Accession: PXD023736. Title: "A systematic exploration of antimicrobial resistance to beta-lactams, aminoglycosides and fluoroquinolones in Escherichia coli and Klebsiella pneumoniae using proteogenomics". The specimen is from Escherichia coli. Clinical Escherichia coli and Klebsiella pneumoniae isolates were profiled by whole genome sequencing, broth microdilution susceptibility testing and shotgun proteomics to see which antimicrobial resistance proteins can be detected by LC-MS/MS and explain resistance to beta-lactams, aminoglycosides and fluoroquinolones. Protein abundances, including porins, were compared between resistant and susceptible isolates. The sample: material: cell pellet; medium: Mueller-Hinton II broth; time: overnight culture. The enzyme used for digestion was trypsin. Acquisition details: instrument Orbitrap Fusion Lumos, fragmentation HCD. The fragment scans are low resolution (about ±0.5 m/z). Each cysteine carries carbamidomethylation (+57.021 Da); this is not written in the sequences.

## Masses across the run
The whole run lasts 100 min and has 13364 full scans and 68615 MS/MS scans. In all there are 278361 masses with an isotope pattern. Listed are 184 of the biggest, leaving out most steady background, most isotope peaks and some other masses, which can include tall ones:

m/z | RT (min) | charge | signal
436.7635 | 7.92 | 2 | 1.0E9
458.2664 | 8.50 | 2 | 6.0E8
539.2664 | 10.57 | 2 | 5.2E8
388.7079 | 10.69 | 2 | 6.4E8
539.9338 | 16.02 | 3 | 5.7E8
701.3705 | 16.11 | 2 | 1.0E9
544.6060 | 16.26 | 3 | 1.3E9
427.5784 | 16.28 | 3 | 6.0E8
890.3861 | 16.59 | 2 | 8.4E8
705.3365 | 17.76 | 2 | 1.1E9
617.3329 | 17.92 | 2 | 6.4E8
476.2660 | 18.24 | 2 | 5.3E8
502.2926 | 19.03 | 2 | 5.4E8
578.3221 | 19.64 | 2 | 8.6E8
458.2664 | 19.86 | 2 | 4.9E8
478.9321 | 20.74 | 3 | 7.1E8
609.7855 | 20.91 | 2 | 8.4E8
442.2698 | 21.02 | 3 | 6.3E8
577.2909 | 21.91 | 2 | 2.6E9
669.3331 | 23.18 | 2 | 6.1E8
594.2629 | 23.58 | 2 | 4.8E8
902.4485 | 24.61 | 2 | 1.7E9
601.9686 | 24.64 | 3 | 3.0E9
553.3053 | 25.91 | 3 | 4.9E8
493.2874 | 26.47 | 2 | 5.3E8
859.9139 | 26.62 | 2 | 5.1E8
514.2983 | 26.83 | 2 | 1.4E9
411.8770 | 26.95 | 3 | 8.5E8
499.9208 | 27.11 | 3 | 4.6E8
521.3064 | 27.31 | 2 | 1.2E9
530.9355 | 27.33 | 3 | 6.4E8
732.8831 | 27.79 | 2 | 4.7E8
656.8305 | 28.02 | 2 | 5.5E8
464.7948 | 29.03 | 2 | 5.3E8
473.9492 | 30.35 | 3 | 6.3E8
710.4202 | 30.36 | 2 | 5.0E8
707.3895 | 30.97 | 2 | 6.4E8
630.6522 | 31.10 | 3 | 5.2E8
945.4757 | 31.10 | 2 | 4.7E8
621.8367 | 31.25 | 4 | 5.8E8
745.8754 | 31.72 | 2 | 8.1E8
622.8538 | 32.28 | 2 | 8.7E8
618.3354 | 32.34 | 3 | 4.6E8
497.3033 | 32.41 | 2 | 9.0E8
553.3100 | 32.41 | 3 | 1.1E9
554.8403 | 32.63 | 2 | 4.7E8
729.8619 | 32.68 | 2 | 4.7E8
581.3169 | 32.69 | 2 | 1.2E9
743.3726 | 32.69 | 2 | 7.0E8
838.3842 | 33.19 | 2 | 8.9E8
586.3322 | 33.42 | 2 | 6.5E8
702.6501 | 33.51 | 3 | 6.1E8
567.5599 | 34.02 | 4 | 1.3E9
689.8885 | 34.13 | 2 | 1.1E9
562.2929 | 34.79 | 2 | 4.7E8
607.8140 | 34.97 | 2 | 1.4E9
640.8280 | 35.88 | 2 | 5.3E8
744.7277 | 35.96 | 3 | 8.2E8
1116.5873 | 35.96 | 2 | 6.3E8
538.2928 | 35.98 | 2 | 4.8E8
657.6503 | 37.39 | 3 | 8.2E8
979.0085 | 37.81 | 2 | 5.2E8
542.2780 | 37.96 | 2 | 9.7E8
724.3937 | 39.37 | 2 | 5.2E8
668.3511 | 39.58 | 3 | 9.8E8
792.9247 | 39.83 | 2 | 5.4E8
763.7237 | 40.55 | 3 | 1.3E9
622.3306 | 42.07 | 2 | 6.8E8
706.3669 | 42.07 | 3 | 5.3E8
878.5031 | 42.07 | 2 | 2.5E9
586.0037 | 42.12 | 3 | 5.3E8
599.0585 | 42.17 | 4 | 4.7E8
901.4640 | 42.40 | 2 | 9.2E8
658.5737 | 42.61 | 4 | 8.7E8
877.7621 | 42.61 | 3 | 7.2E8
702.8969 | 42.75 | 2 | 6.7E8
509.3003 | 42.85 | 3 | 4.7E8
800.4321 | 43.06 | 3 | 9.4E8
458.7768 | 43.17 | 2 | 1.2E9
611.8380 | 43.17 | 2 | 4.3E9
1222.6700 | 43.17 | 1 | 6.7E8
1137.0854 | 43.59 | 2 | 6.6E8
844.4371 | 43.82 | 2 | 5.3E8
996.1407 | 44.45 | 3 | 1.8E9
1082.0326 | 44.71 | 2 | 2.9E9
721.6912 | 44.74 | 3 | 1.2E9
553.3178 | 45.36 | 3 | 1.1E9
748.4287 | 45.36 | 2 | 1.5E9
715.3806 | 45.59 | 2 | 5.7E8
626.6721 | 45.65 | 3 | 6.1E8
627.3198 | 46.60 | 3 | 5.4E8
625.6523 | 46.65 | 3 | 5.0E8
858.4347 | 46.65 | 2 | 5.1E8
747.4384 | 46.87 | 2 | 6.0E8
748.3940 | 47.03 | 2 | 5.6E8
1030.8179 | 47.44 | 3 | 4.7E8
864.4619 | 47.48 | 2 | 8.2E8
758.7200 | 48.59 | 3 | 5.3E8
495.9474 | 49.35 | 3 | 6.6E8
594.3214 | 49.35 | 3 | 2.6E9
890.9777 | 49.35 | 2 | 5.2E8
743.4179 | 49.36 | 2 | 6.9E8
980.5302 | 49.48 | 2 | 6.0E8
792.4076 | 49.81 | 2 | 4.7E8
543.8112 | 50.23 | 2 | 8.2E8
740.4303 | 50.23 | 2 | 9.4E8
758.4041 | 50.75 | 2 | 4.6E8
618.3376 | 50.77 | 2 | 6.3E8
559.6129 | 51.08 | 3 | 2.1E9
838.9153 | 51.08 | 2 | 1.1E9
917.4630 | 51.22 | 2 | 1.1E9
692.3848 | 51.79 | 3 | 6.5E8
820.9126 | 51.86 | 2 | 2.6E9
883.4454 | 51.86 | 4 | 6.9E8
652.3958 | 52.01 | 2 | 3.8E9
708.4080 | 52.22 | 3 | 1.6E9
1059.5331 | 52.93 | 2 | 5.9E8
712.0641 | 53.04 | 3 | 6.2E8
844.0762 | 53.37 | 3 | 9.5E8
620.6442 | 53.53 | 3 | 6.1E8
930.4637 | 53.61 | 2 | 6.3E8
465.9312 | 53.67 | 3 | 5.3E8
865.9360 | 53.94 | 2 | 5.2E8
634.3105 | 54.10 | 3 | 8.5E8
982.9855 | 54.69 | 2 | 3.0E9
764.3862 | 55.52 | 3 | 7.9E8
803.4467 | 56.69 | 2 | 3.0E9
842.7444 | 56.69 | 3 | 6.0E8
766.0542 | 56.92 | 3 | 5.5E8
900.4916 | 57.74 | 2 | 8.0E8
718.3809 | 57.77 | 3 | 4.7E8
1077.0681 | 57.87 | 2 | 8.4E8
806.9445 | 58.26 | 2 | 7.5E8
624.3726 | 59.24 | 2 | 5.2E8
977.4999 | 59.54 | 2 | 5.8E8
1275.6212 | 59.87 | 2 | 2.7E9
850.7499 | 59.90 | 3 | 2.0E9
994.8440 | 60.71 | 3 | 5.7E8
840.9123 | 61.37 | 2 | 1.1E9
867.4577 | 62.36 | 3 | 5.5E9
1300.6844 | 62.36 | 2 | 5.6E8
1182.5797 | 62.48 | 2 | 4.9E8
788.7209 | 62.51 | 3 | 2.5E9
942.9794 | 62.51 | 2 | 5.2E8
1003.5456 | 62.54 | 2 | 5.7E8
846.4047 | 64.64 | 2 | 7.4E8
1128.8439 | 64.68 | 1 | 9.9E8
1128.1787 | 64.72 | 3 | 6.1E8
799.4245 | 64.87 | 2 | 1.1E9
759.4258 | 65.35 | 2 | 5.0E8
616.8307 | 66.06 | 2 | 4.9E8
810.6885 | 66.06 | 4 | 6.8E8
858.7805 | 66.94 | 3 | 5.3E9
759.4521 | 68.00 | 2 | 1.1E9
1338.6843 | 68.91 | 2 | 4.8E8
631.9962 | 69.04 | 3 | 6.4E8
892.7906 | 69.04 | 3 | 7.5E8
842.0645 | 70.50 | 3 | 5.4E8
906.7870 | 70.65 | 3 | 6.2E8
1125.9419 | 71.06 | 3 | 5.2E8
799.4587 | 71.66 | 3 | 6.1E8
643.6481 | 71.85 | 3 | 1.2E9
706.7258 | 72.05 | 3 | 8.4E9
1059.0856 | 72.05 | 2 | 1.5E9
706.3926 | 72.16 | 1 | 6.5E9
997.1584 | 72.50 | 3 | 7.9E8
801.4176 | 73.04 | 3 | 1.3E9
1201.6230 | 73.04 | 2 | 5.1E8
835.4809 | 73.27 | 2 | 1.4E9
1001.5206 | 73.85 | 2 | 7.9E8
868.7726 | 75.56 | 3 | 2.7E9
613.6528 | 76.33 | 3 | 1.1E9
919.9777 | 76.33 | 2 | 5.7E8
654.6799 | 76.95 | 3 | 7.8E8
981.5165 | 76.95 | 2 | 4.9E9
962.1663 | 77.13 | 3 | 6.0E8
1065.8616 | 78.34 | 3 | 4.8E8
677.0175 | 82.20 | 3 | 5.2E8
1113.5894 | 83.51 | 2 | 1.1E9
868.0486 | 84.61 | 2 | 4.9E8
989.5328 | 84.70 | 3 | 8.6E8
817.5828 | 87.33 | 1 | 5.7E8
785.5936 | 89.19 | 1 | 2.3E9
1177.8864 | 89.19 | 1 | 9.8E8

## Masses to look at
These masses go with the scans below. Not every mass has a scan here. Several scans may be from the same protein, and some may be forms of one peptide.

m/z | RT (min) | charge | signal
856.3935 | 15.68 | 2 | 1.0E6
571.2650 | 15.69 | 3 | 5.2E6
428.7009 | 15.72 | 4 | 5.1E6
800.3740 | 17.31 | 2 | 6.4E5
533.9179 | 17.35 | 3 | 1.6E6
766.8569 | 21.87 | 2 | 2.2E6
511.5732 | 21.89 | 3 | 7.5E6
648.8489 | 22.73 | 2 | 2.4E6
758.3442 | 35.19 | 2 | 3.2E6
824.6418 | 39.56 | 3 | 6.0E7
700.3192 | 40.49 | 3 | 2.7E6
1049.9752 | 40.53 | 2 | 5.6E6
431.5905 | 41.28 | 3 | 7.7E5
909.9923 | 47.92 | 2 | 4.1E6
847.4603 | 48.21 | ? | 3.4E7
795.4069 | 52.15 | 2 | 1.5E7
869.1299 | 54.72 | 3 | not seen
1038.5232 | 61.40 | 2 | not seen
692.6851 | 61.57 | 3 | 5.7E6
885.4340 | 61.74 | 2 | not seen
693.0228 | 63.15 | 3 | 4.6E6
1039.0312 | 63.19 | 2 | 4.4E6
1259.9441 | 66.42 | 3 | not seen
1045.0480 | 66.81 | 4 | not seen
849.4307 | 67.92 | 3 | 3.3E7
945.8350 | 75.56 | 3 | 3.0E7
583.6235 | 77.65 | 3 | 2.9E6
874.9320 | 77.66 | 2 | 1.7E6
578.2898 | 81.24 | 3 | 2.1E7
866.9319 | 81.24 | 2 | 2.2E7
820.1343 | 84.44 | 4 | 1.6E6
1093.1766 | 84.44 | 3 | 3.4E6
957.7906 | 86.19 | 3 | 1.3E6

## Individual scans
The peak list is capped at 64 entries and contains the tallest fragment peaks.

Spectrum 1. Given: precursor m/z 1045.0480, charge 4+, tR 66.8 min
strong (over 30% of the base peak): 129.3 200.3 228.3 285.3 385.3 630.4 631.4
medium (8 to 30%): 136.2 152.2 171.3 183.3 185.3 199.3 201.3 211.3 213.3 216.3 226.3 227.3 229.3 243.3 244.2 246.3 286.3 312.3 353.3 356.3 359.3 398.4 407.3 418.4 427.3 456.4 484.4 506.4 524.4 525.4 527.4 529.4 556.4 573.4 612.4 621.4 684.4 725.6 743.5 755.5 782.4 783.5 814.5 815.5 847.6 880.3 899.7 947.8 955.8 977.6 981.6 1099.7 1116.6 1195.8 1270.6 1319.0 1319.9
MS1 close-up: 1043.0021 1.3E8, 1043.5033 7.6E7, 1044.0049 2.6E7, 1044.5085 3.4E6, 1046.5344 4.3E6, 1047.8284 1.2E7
Proposed peptide: NLGIELTDDQLNITPPPDVN[Deamidated]GLKKDPSLSLYAIPDGDVK selected as M+1
Confidence: 80%
Lower-ranked matches: NLGIELTDDQLN[Deamidated]ITPPPDVNGLKKDPSLSLYAIPDGDVK selected as M+1 - 5%
Source protein: Catalase HPII (katE, P21179)
Peaks accounted for (top candidate): 246.3 y2, 418.4 y4, 630.4 y6, 743.5 y7, 814.5 y8, 977.6 y9, 1270.6 y24++, 1319.0 y25++, 285.3 b3, 398.4 b4, 527.4 b5, 1099.7 b10, 129.3 y1-H2O, 612.4 y6-H2O, 200.3 a2, 228.3 b2 or y2-H2O, 136.2 Imm-Y, 631.4 y6 isotope

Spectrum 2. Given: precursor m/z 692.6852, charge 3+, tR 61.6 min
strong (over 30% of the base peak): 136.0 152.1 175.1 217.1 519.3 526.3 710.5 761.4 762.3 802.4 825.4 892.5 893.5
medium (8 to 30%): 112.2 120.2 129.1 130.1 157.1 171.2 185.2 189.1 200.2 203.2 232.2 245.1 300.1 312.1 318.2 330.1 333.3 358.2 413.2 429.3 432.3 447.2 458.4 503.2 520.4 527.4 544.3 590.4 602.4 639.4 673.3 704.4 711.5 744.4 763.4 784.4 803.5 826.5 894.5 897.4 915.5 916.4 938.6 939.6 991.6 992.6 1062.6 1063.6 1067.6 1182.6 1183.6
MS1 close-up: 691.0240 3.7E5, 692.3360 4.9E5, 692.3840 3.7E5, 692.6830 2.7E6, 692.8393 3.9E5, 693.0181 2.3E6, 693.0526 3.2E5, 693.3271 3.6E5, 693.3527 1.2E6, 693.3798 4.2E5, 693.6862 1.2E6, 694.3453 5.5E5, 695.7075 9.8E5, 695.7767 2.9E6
Proposed peptide: TDSAQVAEIVAVMGNASVASR
Confidence: 99%
Source protein: Uncharacterized protein YmgD (ymgD, P0AB46)
Peaks accounted for: 175.1 y1, 333.3 y3, 432.3 y4, 519.3 y5, 590.4 y6, 704.4 y7, 761.4 y8, 892.5 y9, 991.6 y10, 1062.6 y11, 217.1 b2, 503.2 b5, 602.4 b6, 673.3 b7, 802.4 b8, 915.5 b9, 157.1 y1-H2O, 245.1 y2-NH3, 784.4 b8-H2O, 897.4 b9-H2O, 1067.6 b11-H2O, 189.1 a2, 520.4 y5 isotope, 762.3 y8 isotope, 803.5 b8 isotope, 893.5 y9 isotope, 916.4 b9 isotope, 992.6 y10 isotope, 1063.6 y11 isotope

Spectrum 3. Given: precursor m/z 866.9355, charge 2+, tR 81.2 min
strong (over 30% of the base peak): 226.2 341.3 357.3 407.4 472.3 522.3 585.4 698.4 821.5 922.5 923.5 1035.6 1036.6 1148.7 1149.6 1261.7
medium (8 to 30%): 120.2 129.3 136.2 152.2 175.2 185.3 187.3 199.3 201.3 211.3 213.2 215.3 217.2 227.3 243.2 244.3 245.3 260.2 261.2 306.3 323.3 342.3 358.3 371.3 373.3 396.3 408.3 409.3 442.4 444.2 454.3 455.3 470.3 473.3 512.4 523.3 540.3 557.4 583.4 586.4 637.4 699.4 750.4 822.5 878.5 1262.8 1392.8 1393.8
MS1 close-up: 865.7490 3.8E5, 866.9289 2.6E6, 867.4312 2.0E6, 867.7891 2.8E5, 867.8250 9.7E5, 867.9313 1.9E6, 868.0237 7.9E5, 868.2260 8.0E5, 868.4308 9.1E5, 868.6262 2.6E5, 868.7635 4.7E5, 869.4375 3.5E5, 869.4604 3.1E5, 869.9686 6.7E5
Proposed peptide: DPQMLLITAIDDTMR
Confidence: 99%
Source protein: Uncharacterized protein YmgD (ymgD, P0AB46)
Peaks accounted for: 175.2 y1, 306.3 y2, 407.4 y3, 522.3 y4, 637.4 y5, 750.4 y6, 821.5 y7, 922.5 y8, 1035.6 y9, 1148.7 y10, 1261.7 y11, 1392.8 y12, 213.2 b2, 341.3 b3, 472.3 b4, 585.4 b5, 698.4 b6, 323.3 b3-H2O, 454.3 b4-H2O, 185.3 a2, 444.2 a4, 557.4 a5, 408.3 y3 isotope, 473.3 b4 isotope, 523.3 y4 isotope, 586.4 b5 isotope, 699.4 b6 isotope, 822.5 y7 isotope, 923.5 y8 isotope, 1036.6 y9 isotope, 1149.6 y10 isotope, 1262.8 y11 isotope, 1393.8 y12 isotope

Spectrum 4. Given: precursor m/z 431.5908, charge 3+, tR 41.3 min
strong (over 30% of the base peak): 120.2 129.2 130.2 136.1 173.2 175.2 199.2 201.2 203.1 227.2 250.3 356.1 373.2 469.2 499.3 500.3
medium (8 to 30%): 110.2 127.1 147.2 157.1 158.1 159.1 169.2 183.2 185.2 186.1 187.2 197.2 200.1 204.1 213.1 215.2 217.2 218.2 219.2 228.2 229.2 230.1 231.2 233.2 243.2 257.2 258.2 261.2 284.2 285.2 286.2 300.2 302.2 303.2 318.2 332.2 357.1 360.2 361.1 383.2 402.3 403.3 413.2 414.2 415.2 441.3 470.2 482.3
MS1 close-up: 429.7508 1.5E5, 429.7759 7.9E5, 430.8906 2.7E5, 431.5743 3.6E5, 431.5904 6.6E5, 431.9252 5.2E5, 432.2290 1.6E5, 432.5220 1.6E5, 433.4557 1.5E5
Proposed peptide: LIPEELVPVQR
Confidence: 99%
Source protein: Catalase HPII (katE, P21179)
Peaks accounted for: 175.2 y1, 303.2 y2, 402.3 y3, 499.3 y4, 356.1 y6++, 227.2 b2, 199.2 a2, 500.3 y4 isotope

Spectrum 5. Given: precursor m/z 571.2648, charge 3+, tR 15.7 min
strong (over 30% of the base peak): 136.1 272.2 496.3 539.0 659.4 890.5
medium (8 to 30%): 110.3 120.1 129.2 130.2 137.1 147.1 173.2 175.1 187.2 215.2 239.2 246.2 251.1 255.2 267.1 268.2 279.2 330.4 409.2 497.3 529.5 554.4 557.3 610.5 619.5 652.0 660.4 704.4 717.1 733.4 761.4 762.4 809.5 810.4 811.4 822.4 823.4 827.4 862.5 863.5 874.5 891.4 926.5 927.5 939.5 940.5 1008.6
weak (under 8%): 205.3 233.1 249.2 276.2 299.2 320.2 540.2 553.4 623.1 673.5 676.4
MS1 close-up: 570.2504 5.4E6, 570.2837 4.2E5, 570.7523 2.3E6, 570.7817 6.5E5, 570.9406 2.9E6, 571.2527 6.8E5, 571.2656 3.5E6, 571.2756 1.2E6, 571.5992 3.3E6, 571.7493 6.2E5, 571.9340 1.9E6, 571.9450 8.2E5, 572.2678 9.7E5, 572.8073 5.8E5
Proposed peptide: ERSPSFGEYYSHPR
Confidence: 99%
Source protein: Catalase HPII (katE, P21179)
Peaks accounted for: 175.1 y1, 272.2 y2, 409.2 y3, 205.3 y3++, 496.3 y4, 659.4 y5, 330.4 y5++, 822.4 y6, 1008.6 y8, 187.2 b3++, 557.3 b5, 279.2 b5++, 704.4 b6, 761.4 b7, 890.5 b8, 255.2 y2-NH3, 676.4 a6, 120.1 Imm-F, 136.1 Imm-Y, 497.3 y4 isotope, 660.4 y5 isotope, 762.4 b7 isotope, 823.4 y6 isotope, 891.4 b8 isotope

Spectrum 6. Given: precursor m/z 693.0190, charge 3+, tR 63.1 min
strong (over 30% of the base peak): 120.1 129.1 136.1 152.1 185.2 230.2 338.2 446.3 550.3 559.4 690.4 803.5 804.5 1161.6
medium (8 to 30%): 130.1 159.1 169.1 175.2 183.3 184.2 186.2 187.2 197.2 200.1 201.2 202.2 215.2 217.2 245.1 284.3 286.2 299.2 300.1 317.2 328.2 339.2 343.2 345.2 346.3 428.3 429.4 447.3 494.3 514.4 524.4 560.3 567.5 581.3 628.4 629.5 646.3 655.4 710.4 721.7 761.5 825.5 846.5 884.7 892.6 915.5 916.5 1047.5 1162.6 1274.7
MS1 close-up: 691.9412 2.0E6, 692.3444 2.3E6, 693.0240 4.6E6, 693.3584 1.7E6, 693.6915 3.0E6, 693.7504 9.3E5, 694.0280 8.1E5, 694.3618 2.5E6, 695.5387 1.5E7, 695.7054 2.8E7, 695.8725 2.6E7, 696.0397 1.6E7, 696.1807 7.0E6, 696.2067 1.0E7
Proposed peptide: WGIHSTYSDNLLMLTLGR
Confidence: 90%
Source protein: Respiratory nitrate reductase 1 alpha chain (narG, P09152)
Peaks accounted for: 175.2 y1, 345.2 y3, 446.3 y4, 559.4 y5, 690.4 y6, 803.5 y7, 916.5 y8, 494.3 b4, 1047.5 b9, 524.4 b9++, 1161.6 b10, 1274.7 b11, 328.2 y3-NH3, 428.3 y4-H2O, 581.3 b5 or b10++, 136.1 Imm-Y, 159.1 Imm-W, 447.3 y4 isotope, 560.3 y5 isotope, 804.5 y7 isotope, 1162.6 b10 isotope

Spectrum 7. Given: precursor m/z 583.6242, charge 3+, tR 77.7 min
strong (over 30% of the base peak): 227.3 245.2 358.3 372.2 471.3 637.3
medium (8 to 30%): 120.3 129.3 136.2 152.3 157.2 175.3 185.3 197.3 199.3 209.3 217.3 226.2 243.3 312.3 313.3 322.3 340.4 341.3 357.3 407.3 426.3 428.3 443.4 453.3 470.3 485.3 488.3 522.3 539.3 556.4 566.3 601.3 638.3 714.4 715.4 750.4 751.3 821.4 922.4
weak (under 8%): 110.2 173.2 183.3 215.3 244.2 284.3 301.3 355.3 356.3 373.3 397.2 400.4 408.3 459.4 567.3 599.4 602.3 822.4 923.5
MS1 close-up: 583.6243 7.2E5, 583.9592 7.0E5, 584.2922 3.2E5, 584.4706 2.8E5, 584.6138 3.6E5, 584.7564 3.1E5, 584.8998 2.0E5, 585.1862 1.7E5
Against scan 3, this peptide measures about 15.99 Da heavier. Recurring here: scan 3's y1, y3, y4, y5, y6, y7 and y8. Shifted by that mass: that scan's b4 to 488.3, b5 to 601.3, b6 to 714.4.
Proposed peptide: DPQM[Oxidation]LLITAIDDTMR
Confidence: 99%
Source protein: Uncharacterized protein YmgD (ymgD, P0AB46)
Peaks accounted for: 175.3 y1, 407.3 y3, 522.3 y4, 637.3 y5, 750.4 y6, 821.4 y7, 922.4 y8, 488.3 b4, 601.3 b5, 714.4 b6, 470.3 b4-H2O, 602.3 b5 isotope, 638.3 y5 isotope, 715.4 b6 isotope, 751.3 y6 isotope, 822.4 y7 isotope, 923.5 y8 isotope

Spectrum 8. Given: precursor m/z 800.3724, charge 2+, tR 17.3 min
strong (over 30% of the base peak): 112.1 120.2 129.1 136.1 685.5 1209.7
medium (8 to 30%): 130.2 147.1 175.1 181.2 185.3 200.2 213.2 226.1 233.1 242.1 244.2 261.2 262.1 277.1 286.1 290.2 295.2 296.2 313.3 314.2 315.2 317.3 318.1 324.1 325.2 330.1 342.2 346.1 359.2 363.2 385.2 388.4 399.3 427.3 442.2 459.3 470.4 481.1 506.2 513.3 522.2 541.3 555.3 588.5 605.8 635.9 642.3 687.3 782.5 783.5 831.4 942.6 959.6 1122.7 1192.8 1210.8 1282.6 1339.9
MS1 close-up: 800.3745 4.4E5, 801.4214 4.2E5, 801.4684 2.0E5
Proposed peptide: GGFESYQERVEGNK
Confidence: 99%
Source protein: Catalase HPII (katE, P21179)
Peaks accounted for: 147.1 y1, 261.2 y2, 318.1 y3, 831.4 y7, 959.6 y8, 1209.7 y10, 262.1 b3, 1282.6 b11, 129.1 y1-H2O, 363.2 a4, 244.2 y2-NH3 or b3-H2O, 120.2 Imm-F, 136.1 Imm-Y, 1210.8 y10 isotope

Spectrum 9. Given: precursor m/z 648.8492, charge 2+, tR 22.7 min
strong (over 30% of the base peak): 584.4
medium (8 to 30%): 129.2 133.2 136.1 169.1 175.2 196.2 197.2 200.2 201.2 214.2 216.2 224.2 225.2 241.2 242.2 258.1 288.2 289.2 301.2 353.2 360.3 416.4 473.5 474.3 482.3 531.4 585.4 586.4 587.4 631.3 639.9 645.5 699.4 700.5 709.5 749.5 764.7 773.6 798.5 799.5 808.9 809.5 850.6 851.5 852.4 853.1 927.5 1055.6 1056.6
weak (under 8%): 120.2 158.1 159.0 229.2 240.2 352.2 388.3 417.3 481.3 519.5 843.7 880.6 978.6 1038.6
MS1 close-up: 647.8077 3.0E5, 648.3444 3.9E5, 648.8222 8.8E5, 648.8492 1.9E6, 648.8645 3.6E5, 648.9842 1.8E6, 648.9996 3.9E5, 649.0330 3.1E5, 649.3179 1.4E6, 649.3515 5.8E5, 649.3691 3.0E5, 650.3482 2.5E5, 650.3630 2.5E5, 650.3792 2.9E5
Proposed peptide: QLQEVDPVAAAR
Confidence: 99%
Source protein: tRNA dimethylallyltransferase (miaA, P16384)
Peaks accounted for: 175.2 y1, 388.3 y4, 584.4 y6, 699.4 y7, 798.5 y8, 927.5 y9, 1055.6 y10, 242.2 b2, 158.1 y1-NH3, 229.2 y2-NH3, 1038.6 y10-NH3, 519.5 y10-H2O++, 224.2 b2-H2O, 352.2 b3-H2O, 353.2 b3-NH3, 481.3 b4-H2O, 482.3 b4-NH3, 214.2 a2, 639.9 precursor-H2O++, 585.4 y6 isotope, 700.5 y7 isotope, 1056.6 y10 isotope

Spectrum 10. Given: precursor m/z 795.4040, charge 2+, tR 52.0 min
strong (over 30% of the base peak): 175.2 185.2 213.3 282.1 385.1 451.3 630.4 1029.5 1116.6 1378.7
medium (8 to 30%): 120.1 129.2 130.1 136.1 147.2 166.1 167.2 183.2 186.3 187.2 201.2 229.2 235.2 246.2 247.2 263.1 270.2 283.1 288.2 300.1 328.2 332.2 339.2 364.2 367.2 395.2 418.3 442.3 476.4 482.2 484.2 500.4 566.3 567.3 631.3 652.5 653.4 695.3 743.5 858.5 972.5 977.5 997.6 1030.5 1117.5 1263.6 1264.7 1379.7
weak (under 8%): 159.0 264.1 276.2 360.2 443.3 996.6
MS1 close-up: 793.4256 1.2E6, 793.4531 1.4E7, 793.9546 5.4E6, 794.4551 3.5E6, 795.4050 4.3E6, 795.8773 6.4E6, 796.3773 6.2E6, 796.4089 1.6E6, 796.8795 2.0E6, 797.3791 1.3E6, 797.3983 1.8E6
Proposed peptide: DPSLSLYAIPDGDVK
Confidence: 99%
Source protein: Catalase HPII (katE, P21179)
Peaks accounted for: 147.2 y1, 246.2 y2, 418.3 y4, 630.4 y6, 743.5 y7, 977.5 y9, 213.3 b2, 300.1 b3, 500.4 b5, 129.2 y1-H2O, 229.2 y2-NH3, 282.1 b3-H2O, 395.2 b4-H2O, 482.2 b5-H2O, 185.2 a2, 136.1 Imm-Y, 631.3 y6 isotope

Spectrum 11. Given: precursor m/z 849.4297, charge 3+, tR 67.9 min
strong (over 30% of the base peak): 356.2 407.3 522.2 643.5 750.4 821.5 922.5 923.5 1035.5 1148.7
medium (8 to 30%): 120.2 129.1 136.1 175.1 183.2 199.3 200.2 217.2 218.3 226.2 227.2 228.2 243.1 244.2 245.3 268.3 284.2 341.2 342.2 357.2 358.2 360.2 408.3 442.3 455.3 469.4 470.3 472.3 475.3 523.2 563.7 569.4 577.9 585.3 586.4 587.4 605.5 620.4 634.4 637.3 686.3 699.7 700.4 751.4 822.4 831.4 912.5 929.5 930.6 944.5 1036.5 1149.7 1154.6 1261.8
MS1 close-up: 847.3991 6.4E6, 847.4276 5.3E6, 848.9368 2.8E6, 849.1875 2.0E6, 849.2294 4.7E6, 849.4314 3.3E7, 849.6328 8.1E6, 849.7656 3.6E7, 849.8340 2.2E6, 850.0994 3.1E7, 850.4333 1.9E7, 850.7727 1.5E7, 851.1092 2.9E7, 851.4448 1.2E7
Against scan 3, this peptide measures about 813.41 Da heavier. Shared peaks include scan 3's y4, y5, y6, y7, y8, y9, y10 and y11. Shifted by that mass: that scan's b3 to 1154.6 (b10 here).
Proposed peptide: LNQVCAKDPQMLLITAIDDTMR
Confidence: 99%
Source protein: Uncharacterized protein YmgD (ymgD, P0AB46)
Peaks accounted for: 175.1 y1, 407.3 y3, 522.2 y4, 637.3 y5, 750.4 y6, 821.5 y7, 922.5 y8, 1035.5 y9, 1148.7 y10, 1261.8 y11, 228.2 b2, 356.2 b3, 455.3 b4, 686.3 b6, 929.5 b8, 1154.6 b10, 577.9 b10++, 643.5 b11++, 912.5 b8-NH3, 634.4 b11-H2O++, 408.3 y3 isotope, 523.2 y4 isotope, 751.4 y6 isotope, 822.4 y7 isotope, 923.5 y8 isotope, 930.6 b8 isotope, 1036.5 y9 isotope, 1149.7 y10 isotope

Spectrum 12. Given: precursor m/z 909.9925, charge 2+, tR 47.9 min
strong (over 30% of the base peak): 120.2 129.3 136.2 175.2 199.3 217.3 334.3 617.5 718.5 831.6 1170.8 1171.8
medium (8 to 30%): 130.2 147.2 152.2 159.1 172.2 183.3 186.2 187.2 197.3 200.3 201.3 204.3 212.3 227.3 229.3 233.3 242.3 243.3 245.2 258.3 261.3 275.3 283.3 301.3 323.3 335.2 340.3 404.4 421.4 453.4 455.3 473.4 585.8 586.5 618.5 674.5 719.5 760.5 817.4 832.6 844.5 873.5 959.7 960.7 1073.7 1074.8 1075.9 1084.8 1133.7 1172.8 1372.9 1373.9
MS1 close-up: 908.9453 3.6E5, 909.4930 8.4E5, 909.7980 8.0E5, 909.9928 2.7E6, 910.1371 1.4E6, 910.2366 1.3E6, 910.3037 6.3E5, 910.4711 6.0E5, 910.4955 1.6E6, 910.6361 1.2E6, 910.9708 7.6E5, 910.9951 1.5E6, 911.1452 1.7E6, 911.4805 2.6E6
Proposed peptide: ADFLSDPNKITPVFVR
Confidence: 99%
Source protein: Catalase HPII (katE, P21179)
Peaks accounted for: 175.2 y1, 421.4 y3, 617.5 y5, 718.5 y6, 831.6 y7, 959.7 y8, 1073.7 y9, 1170.8 y10, 1372.9 y12, 817.4 y14++, 334.3 b3, 404.4 y3-NH3, 159.1 a2, 120.2 Imm-F, 618.5 y5 isotope, 719.5 y6 isotope, 832.6 y7 isotope, 960.7 y8 isotope, 1171.8 y10 isotope, 1373.9 y12 isotope

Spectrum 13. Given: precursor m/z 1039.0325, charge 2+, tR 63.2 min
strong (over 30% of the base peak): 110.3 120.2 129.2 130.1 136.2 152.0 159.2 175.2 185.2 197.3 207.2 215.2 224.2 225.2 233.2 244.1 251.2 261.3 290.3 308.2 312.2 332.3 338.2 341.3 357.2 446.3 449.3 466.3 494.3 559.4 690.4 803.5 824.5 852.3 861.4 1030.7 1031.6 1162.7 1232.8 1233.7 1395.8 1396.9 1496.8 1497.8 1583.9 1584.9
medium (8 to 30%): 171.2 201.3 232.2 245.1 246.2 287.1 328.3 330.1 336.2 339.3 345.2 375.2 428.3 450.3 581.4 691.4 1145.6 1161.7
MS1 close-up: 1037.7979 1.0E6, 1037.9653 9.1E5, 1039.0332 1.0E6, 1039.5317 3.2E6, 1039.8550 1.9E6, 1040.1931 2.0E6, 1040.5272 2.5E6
The same neutral mass as scan 6, in a different charge state and at about the same time. Shared peaks include that scan's b4, b10, y1, y3, y4, y5, y6 and y7.
Proposed peptide: WGIHSTYSDNLLMLTLGR
Confidence: 99%
Source protein: Respiratory nitrate reductase 1 alpha chain (narG, P09152)
Peaks accounted for: 175.2 y1, 232.2 y2, 345.2 y3, 446.3 y4, 559.4 y5, 690.4 y6, 803.5 y7, 1145.6 y10, 1232.8 y11, 1395.8 y12, 1496.8 y13, 1583.9 y14, 244.1 b2, 357.2 b3, 494.3 b4, 581.4 b5, 1161.7 b10, 328.3 y3-NH3, 428.3 y4-H2O, 466.3 a4, 110.3 Imm-H, 136.2 Imm-Y, 691.4 y6 isotope, 1233.7 y11 isotope, 1396.9 y12 isotope, 1497.8 y13 isotope, 1584.9 y14 isotope

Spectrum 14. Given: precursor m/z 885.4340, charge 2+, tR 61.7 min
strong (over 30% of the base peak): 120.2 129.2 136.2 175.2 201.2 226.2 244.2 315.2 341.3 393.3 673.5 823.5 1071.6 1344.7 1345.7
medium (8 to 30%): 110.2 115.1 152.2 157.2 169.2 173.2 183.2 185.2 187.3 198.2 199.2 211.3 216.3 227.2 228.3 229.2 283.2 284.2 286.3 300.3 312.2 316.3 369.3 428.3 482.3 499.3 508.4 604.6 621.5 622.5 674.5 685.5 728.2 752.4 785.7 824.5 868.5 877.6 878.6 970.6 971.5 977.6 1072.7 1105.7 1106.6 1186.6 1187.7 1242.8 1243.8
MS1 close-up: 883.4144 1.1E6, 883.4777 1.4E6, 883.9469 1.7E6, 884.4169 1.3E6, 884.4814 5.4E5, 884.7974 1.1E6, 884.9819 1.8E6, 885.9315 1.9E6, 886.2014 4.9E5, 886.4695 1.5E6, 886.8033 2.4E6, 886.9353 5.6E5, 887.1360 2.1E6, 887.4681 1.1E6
Proposed peptide: LSPQGTDTFAMLDAFR
Confidence: 99%
Source protein: Ubiquinone biosynthesis protein UbiV (ubiV, P45475)
Peaks accounted for: 175.2 y1, 393.3 y3, 508.4 y4, 621.5 y5, 752.4 y6, 823.5 y7, 970.6 y8, 1071.6 y9, 1186.6 y10, 1344.7 y12, 785.7 y14++, 201.2 b2, 157.2 y1-H2O, 183.2 b2-H2O, 173.2 a2, 120.2 Imm-F, 824.5 y7 isotope, 1072.7 y9 isotope, 1187.7 y10 isotope, 1345.7 y12 isotope

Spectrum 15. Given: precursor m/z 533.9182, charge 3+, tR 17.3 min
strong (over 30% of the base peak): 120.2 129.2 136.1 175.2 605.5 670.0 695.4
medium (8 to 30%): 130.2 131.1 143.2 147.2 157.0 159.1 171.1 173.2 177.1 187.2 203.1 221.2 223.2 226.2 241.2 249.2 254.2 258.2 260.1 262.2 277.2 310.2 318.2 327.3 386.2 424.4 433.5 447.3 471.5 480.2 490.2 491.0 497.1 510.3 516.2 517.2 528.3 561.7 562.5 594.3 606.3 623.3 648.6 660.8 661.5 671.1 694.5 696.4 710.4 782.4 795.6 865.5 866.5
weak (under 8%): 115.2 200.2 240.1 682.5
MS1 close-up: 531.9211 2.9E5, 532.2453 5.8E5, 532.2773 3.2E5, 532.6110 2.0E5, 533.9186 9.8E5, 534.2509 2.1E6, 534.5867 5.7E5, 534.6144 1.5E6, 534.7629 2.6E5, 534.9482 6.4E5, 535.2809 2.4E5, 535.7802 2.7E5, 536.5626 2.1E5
Same neutral mass as scan 8, in a different charge state and at about the same time. Shared peaks include scan 8's b3, y1 and y3.
Proposed peptide: GGFESYQERVEGNK
Confidence: 99%
Source protein: Catalase HPII (katE, P21179)
Peaks accounted for: 147.2 y1, 318.2 y3, 447.3 y4, 480.2 y8++, 561.7 y9++, 605.5 y10++, 670.0 y11++, 115.2 b2, 262.2 b3, 129.2 y1-H2O, 623.3 b6-H2O, 120.2 Imm-F, 136.1 Imm-Y

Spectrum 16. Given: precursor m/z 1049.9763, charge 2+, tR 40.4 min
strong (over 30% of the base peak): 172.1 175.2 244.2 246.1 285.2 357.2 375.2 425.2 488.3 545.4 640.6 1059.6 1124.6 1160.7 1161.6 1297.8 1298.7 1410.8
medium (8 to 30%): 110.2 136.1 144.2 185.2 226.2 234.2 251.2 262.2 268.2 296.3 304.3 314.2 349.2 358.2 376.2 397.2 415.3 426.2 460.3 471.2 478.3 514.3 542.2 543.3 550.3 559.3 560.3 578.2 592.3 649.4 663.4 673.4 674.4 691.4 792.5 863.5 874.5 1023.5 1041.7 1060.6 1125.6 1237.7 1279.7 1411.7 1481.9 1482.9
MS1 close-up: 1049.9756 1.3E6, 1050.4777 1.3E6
Proposed peptide: NGLPSETYITCAEANEMAK
Confidence: 99%
Source protein: Uncharacterized protein YmgD (ymgD, P0AB46)
Peaks accounted for: 349.2 y3, 478.3 y4, 592.3 y5, 663.4 y6, 792.5 y7, 863.5 y8, 1023.5 y9, 1124.6 y10, 1237.7 y11, 172.1 b2, 285.2 b3, 460.3 y4-H2O, 268.2 b3-NH3, 144.2 a2, 136.1 Imm-Y, 1125.6 y10 isotope

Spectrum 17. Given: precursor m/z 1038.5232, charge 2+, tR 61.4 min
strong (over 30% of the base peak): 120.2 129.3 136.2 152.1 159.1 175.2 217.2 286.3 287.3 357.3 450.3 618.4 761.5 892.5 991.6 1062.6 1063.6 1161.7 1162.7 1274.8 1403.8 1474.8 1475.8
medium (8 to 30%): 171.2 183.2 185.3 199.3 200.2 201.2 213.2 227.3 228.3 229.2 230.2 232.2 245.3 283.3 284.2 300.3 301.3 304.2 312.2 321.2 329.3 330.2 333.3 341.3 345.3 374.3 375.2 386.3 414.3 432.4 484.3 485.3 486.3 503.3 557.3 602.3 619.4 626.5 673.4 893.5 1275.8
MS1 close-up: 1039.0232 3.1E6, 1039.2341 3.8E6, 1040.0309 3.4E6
Same neutral mass as scan 2, at another charge and at about the same time. Shared peaks include that scan's b7, y1, y3, y4, y8, y9, y10 and y11.
Proposed peptide: TDSAQVAEIVAVMGNASVASR
Confidence: 99%
Source protein: Uncharacterized protein YmgD (ymgD, P0AB46)
Peaks accounted for: 175.2 y1, 333.3 y3, 432.4 y4, 761.5 y8, 892.5 y9, 991.6 y10, 1062.6 y11, 1161.7 y12, 1274.8 y13, 1403.8 y14, 1474.8 y15, 217.2 b2, 304.2 b3, 375.2 b4, 503.3 b5, 602.3 b6, 673.4 b7, 245.3 y2-NH3, 414.3 y4-H2O, 199.3 b2-H2O, 286.3 b3-H2O, 357.3 b4-H2O, 485.3 b5-H2O, 893.5 y9 isotope, 1063.6 y11 isotope, 1162.7 y12 isotope, 1275.8 y13 isotope, 1475.8 y15 isotope

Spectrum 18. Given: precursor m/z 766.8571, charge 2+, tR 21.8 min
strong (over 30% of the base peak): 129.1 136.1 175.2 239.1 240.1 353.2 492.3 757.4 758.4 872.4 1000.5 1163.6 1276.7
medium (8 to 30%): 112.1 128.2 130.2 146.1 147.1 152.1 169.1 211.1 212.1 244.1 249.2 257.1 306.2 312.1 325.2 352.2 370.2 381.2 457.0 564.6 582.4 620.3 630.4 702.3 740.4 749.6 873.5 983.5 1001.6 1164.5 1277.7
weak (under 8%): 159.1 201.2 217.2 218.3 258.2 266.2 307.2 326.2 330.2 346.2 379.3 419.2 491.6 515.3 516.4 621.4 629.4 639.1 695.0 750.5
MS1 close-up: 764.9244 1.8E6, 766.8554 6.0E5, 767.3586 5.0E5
Proposed peptide: QQLYQDHQWMR
Confidence: 99%
Source protein: Respiratory nitrate reductase 1 alpha chain (narG, P09152)
Peaks accounted for: 175.2 y1, 306.2 y2, 492.3 y3, 620.3 y4, 757.4 y5, 379.3 y5++, 872.4 y6, 1000.5 y7, 1163.6 y8, 582.4 y8++, 1276.7 y9, 639.1 y9++, 257.1 b2, 370.2 b3, 740.4 y5-NH3, 983.5 y7-NH3, 239.1 b2-H2O, 240.1 b2-NH3, 352.2 b3-H2O, 353.2 b3-NH3, 515.3 b4-H2O, 136.1 Imm-Y, 159.1 Imm-W, 621.4 y4 isotope, 873.5 y6 isotope, 1001.6 y7 isotope, 1164.5 y8 isotope, 1277.7 y9 isotope

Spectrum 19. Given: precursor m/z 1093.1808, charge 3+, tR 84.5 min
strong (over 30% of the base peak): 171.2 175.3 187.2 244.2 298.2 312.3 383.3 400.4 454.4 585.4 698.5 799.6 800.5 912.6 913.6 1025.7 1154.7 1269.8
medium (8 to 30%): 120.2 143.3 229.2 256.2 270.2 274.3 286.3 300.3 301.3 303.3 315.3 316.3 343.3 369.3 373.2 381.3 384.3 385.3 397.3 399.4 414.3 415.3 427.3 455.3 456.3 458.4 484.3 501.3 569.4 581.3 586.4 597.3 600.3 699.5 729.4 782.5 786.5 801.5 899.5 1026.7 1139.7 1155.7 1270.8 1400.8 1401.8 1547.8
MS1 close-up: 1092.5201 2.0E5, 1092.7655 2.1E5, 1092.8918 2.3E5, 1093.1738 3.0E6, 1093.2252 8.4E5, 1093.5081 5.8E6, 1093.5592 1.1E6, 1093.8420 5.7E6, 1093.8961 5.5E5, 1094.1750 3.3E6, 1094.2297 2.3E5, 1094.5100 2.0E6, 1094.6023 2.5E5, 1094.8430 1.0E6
Proposed peptide: VADQGEEGIVEADSADGSFMDELLTLMAAHR
Confidence: 90%
Source protein: a variant or close relative of Catalase HPII (katE, P21179)
Peaks accounted for: 175.3 y1, 312.3 y2, 383.3 y3, 454.4 y4, 585.4 y5, 698.5 y6, 799.6 y7, 400.4 y7++, 912.6 y8, 1025.7 y9, 1154.7 y10, 1269.8 y11, 1400.8 y12, 1547.8 y13, 171.2 b2, 286.3 b3, 414.3 b4, 600.3 b6, 729.4 b7, 786.5 b8, 899.5 b9, 782.5 y7-NH3, 397.3 b4-NH3, 143.3 a2, 120.2 Imm-F, 384.3 y3 isotope, 455.3 y4 isotope, 586.4 y5 isotope, 699.5 y6 isotope, 800.5 y7 isotope, 913.6 y8 isotope, 1026.7 y9 isotope, 1155.7 y10 isotope, 1270.8 y11 isotope, 1401.8 y12 isotope

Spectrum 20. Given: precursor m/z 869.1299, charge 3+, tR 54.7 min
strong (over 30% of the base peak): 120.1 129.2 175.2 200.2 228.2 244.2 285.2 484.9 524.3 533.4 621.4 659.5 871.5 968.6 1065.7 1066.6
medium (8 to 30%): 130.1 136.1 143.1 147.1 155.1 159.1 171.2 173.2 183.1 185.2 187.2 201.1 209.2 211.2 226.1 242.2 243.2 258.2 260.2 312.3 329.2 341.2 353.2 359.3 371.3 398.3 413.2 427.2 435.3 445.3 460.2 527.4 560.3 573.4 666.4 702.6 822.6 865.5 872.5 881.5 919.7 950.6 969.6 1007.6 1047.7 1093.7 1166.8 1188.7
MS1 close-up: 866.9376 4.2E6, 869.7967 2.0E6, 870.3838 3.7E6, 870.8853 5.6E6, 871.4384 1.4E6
Proposed peptide: NLGIELTDDQLNITPPPDVN[Deamidated]GLKK
Confidence: 98%
Source protein: Catalase HPII (katE, P21179)
Peaks accounted for: 147.1 y1, 445.3 y4, 560.3 y5, 659.5 y6, 871.5 y8, 968.6 y9, 484.9 y9++, 1065.7 y10, 533.4 y10++, 1166.8 y11, 228.2 b2, 285.2 b3, 398.3 b4, 527.4 b5, 129.2 y1-H2O, 200.2 a2, 371.3 y3-NH3 or b7++, 872.5 y8 isotope, 969.6 y9 isotope, 1066.6 y10 isotope

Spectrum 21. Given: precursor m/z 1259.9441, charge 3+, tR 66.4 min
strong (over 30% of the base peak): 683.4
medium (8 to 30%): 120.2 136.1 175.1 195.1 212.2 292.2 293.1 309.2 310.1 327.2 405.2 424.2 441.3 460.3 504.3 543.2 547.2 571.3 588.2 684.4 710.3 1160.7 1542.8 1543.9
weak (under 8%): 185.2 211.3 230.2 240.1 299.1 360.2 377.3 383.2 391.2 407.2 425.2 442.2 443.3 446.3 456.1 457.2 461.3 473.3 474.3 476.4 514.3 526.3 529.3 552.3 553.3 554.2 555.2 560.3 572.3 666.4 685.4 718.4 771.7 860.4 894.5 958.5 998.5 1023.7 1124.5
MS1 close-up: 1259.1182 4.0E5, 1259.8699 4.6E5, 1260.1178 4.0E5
Proposed peptide: NPDNFFAENEQAAFHPGHIVPGLDFTNDPLLQGR
Confidence: 90%
Source protein: Catalase HPII (katE, P21179)
Peaks accounted for: 175.1 y1, 360.2 y3, 473.3 y4, 683.4 y6, 1160.7 y10, 1542.8 y14, 1023.7 y19++, 212.2 b2, 327.2 b3, 441.3 b4, 588.2 b5, 666.4 y6-NH3, 894.5 y8-H2O, 195.1 b2-NH3, 309.2 b3-H2O, 424.2 b4-NH3, 571.3 b5-NH3, 718.4 b6-NH3, 299.1 a3, 560.3 a5, 120.2 Imm-F, 572.3 b5-NH3 isotope, 684.4 y6 isotope, 1543.9 y14 isotope

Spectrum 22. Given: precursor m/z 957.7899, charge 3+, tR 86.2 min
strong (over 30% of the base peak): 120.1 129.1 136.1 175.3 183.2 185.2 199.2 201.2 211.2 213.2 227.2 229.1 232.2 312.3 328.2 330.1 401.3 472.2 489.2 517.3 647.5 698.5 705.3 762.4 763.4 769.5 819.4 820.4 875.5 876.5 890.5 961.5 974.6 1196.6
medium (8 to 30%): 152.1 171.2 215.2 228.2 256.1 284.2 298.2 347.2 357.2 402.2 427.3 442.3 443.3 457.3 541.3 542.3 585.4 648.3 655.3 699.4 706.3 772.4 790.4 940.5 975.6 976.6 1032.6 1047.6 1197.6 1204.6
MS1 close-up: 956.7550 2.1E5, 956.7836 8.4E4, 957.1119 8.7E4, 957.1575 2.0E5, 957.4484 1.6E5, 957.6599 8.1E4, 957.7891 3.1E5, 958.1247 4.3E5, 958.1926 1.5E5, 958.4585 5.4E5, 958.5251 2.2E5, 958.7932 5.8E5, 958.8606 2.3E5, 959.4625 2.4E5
Proposed peptide: DNRGVYDPEARYPAGNPWYPVTGQF selected as M+2
Confidence: 40%
Lower-ranked matches: DPSQAYSAADFRRDALAEMADITAAGR selected as M+2 - 20%
Peaks accounted for (top candidate): 443.3 b4, 705.3 b6, 120.1 Imm-F, 136.1 Imm-Y, 706.3 b6 isotope

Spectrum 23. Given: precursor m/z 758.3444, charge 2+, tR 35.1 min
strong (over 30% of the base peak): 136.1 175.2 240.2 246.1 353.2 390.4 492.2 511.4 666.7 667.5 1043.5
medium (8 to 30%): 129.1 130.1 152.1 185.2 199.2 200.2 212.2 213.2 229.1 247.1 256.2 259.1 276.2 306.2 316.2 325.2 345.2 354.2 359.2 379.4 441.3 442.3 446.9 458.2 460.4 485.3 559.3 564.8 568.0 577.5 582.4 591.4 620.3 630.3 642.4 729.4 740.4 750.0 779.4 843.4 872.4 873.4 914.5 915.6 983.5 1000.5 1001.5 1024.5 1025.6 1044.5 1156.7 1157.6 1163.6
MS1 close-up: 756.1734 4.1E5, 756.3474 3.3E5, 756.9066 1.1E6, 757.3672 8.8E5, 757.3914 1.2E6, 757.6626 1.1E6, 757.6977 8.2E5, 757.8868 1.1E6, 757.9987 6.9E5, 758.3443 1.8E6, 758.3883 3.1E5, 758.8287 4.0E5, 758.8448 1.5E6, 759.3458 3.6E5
Compared with scan 18, this peptide measures about 17.03 Da lighter. Shared peaks include scan 18's y2, y3, y4, y5++, y6, y7, y8 and y8++. Moved by the same mass: scan 18's b2 to 240.2, b3 to 353.2.
Proposed peptide: [Gln->pyro-Glu]-QQLYQDHQWMR
Confidence: 99%
Source protein: Respiratory nitrate reductase 1 alpha chain (narG, P09152)
Peaks accounted for: 175.2 y1, 306.2 y2, 492.2 y3, 620.3 y4, 379.4 y5++, 872.4 y6, 1000.5 y7, 1163.6 y8, 582.4 y8++, 240.2 b2, 353.2 b3, 1024.5 b8, 983.5 y7-NH3, 212.2 a2, 325.2 a3, 136.1 Imm-Y, 354.2 b3 isotope, 873.4 y6 isotope, 1001.5 y7 isotope

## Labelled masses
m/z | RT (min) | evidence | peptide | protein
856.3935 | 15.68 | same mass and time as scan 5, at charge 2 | ERSPSFGEYYSHPR | katE
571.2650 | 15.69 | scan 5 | ERSPSFGEYYSHPR | katE
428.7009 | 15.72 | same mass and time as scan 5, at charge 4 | ERSPSFGEYYSHPR | katE
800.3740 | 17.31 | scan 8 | GGFESYQERVEGNK | katE
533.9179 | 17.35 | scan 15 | GGFESYQERVEGNK | katE
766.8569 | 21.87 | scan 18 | QQLYQDHQWMR | narG
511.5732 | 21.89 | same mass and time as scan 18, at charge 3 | QQLYQDHQWMR | narG
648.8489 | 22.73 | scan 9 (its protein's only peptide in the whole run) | QLQEVDPVAAAR | miaA (rests on one peptide)
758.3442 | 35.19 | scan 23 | [Gln->pyro-Glu]-QQLYQDHQWMR | narG
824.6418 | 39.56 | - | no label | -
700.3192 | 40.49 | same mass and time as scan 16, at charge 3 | NGLPSETYITCAEANEMAK | ymgD
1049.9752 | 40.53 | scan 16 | NGLPSETYITCAEANEMAK | ymgD
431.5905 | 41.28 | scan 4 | LIPEELVPVQR | katE
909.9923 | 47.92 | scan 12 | ADFLSDPNKITPVFVR | katE
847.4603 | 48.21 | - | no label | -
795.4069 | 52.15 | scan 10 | DPSLSLYAIPDGDVK | katE
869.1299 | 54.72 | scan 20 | NLGIELTDDQLNITPPPDVN[Deamidated]GLKK | katE
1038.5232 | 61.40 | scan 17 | TDSAQVAEIVAVMGNASVASR | ymgD
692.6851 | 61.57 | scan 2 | TDSAQVAEIVAVMGNASVASR | ymgD
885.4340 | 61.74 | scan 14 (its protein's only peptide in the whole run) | LSPQGTDTFAMLDAFR | ubiV (rests on one peptide)
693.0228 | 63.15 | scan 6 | WGIHSTYSDNLLMLTLGR | narG
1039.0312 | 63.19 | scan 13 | WGIHSTYSDNLLMLTLGR | narG
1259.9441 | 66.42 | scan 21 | NPDNFFAENEQAAFHPGHIVPGLDFTNDPLLQGR | katE
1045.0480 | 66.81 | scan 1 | NLGIELTDDQLNITPPPDVN[Deamidated]GLKKDPSLSLYAIPDGDVK selected as M+1 (uncertain) | katE
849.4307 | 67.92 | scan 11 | LNQVCAKDPQMLLITAIDDTMR | ymgD
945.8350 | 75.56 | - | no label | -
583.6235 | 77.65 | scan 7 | DPQM[Oxidation]LLITAIDDTMR | ymgD
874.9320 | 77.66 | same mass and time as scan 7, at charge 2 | DPQM[Oxidation]LLITAIDDTMR | ymgD
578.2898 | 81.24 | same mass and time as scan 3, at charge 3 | DPQMLLITAIDDTMR | ymgD
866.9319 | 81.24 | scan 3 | DPQMLLITAIDDTMR | ymgD
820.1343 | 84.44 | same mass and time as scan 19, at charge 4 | VADQGEEGIVEADSADGSFMDELLTLMAAHR | a variant or close relative of katE
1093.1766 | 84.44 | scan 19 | VADQGEEGIVEADSADGSFMDELLTLMAAHR | a variant or close relative of katE
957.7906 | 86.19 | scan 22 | DNRGVYDPEARYPAGNPWYPVTGQF selected as M+2 (only a guess) | -

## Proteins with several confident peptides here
- Scans 1, 4, 5, 8, 10, 12, 15, 19, 20 and 21: 9 peptides of Catalase HPII (katE, P21179) or of its close relatives.
- Scans 2, 3, 7, 11, 16 and 17: 4 peptides of Uncharacterized protein YmgD (ymgD, P0AB46). These scans cover residues 26-65 and 83-104 of its 109 residues.
- Scans 6, 13, 18 and 23: 2 peptides of Respiratory nitrate reductase 1 alpha chain (narG, P09152). These scans cover residues 1043-1053 and 1096-1113 of its 1247 residues.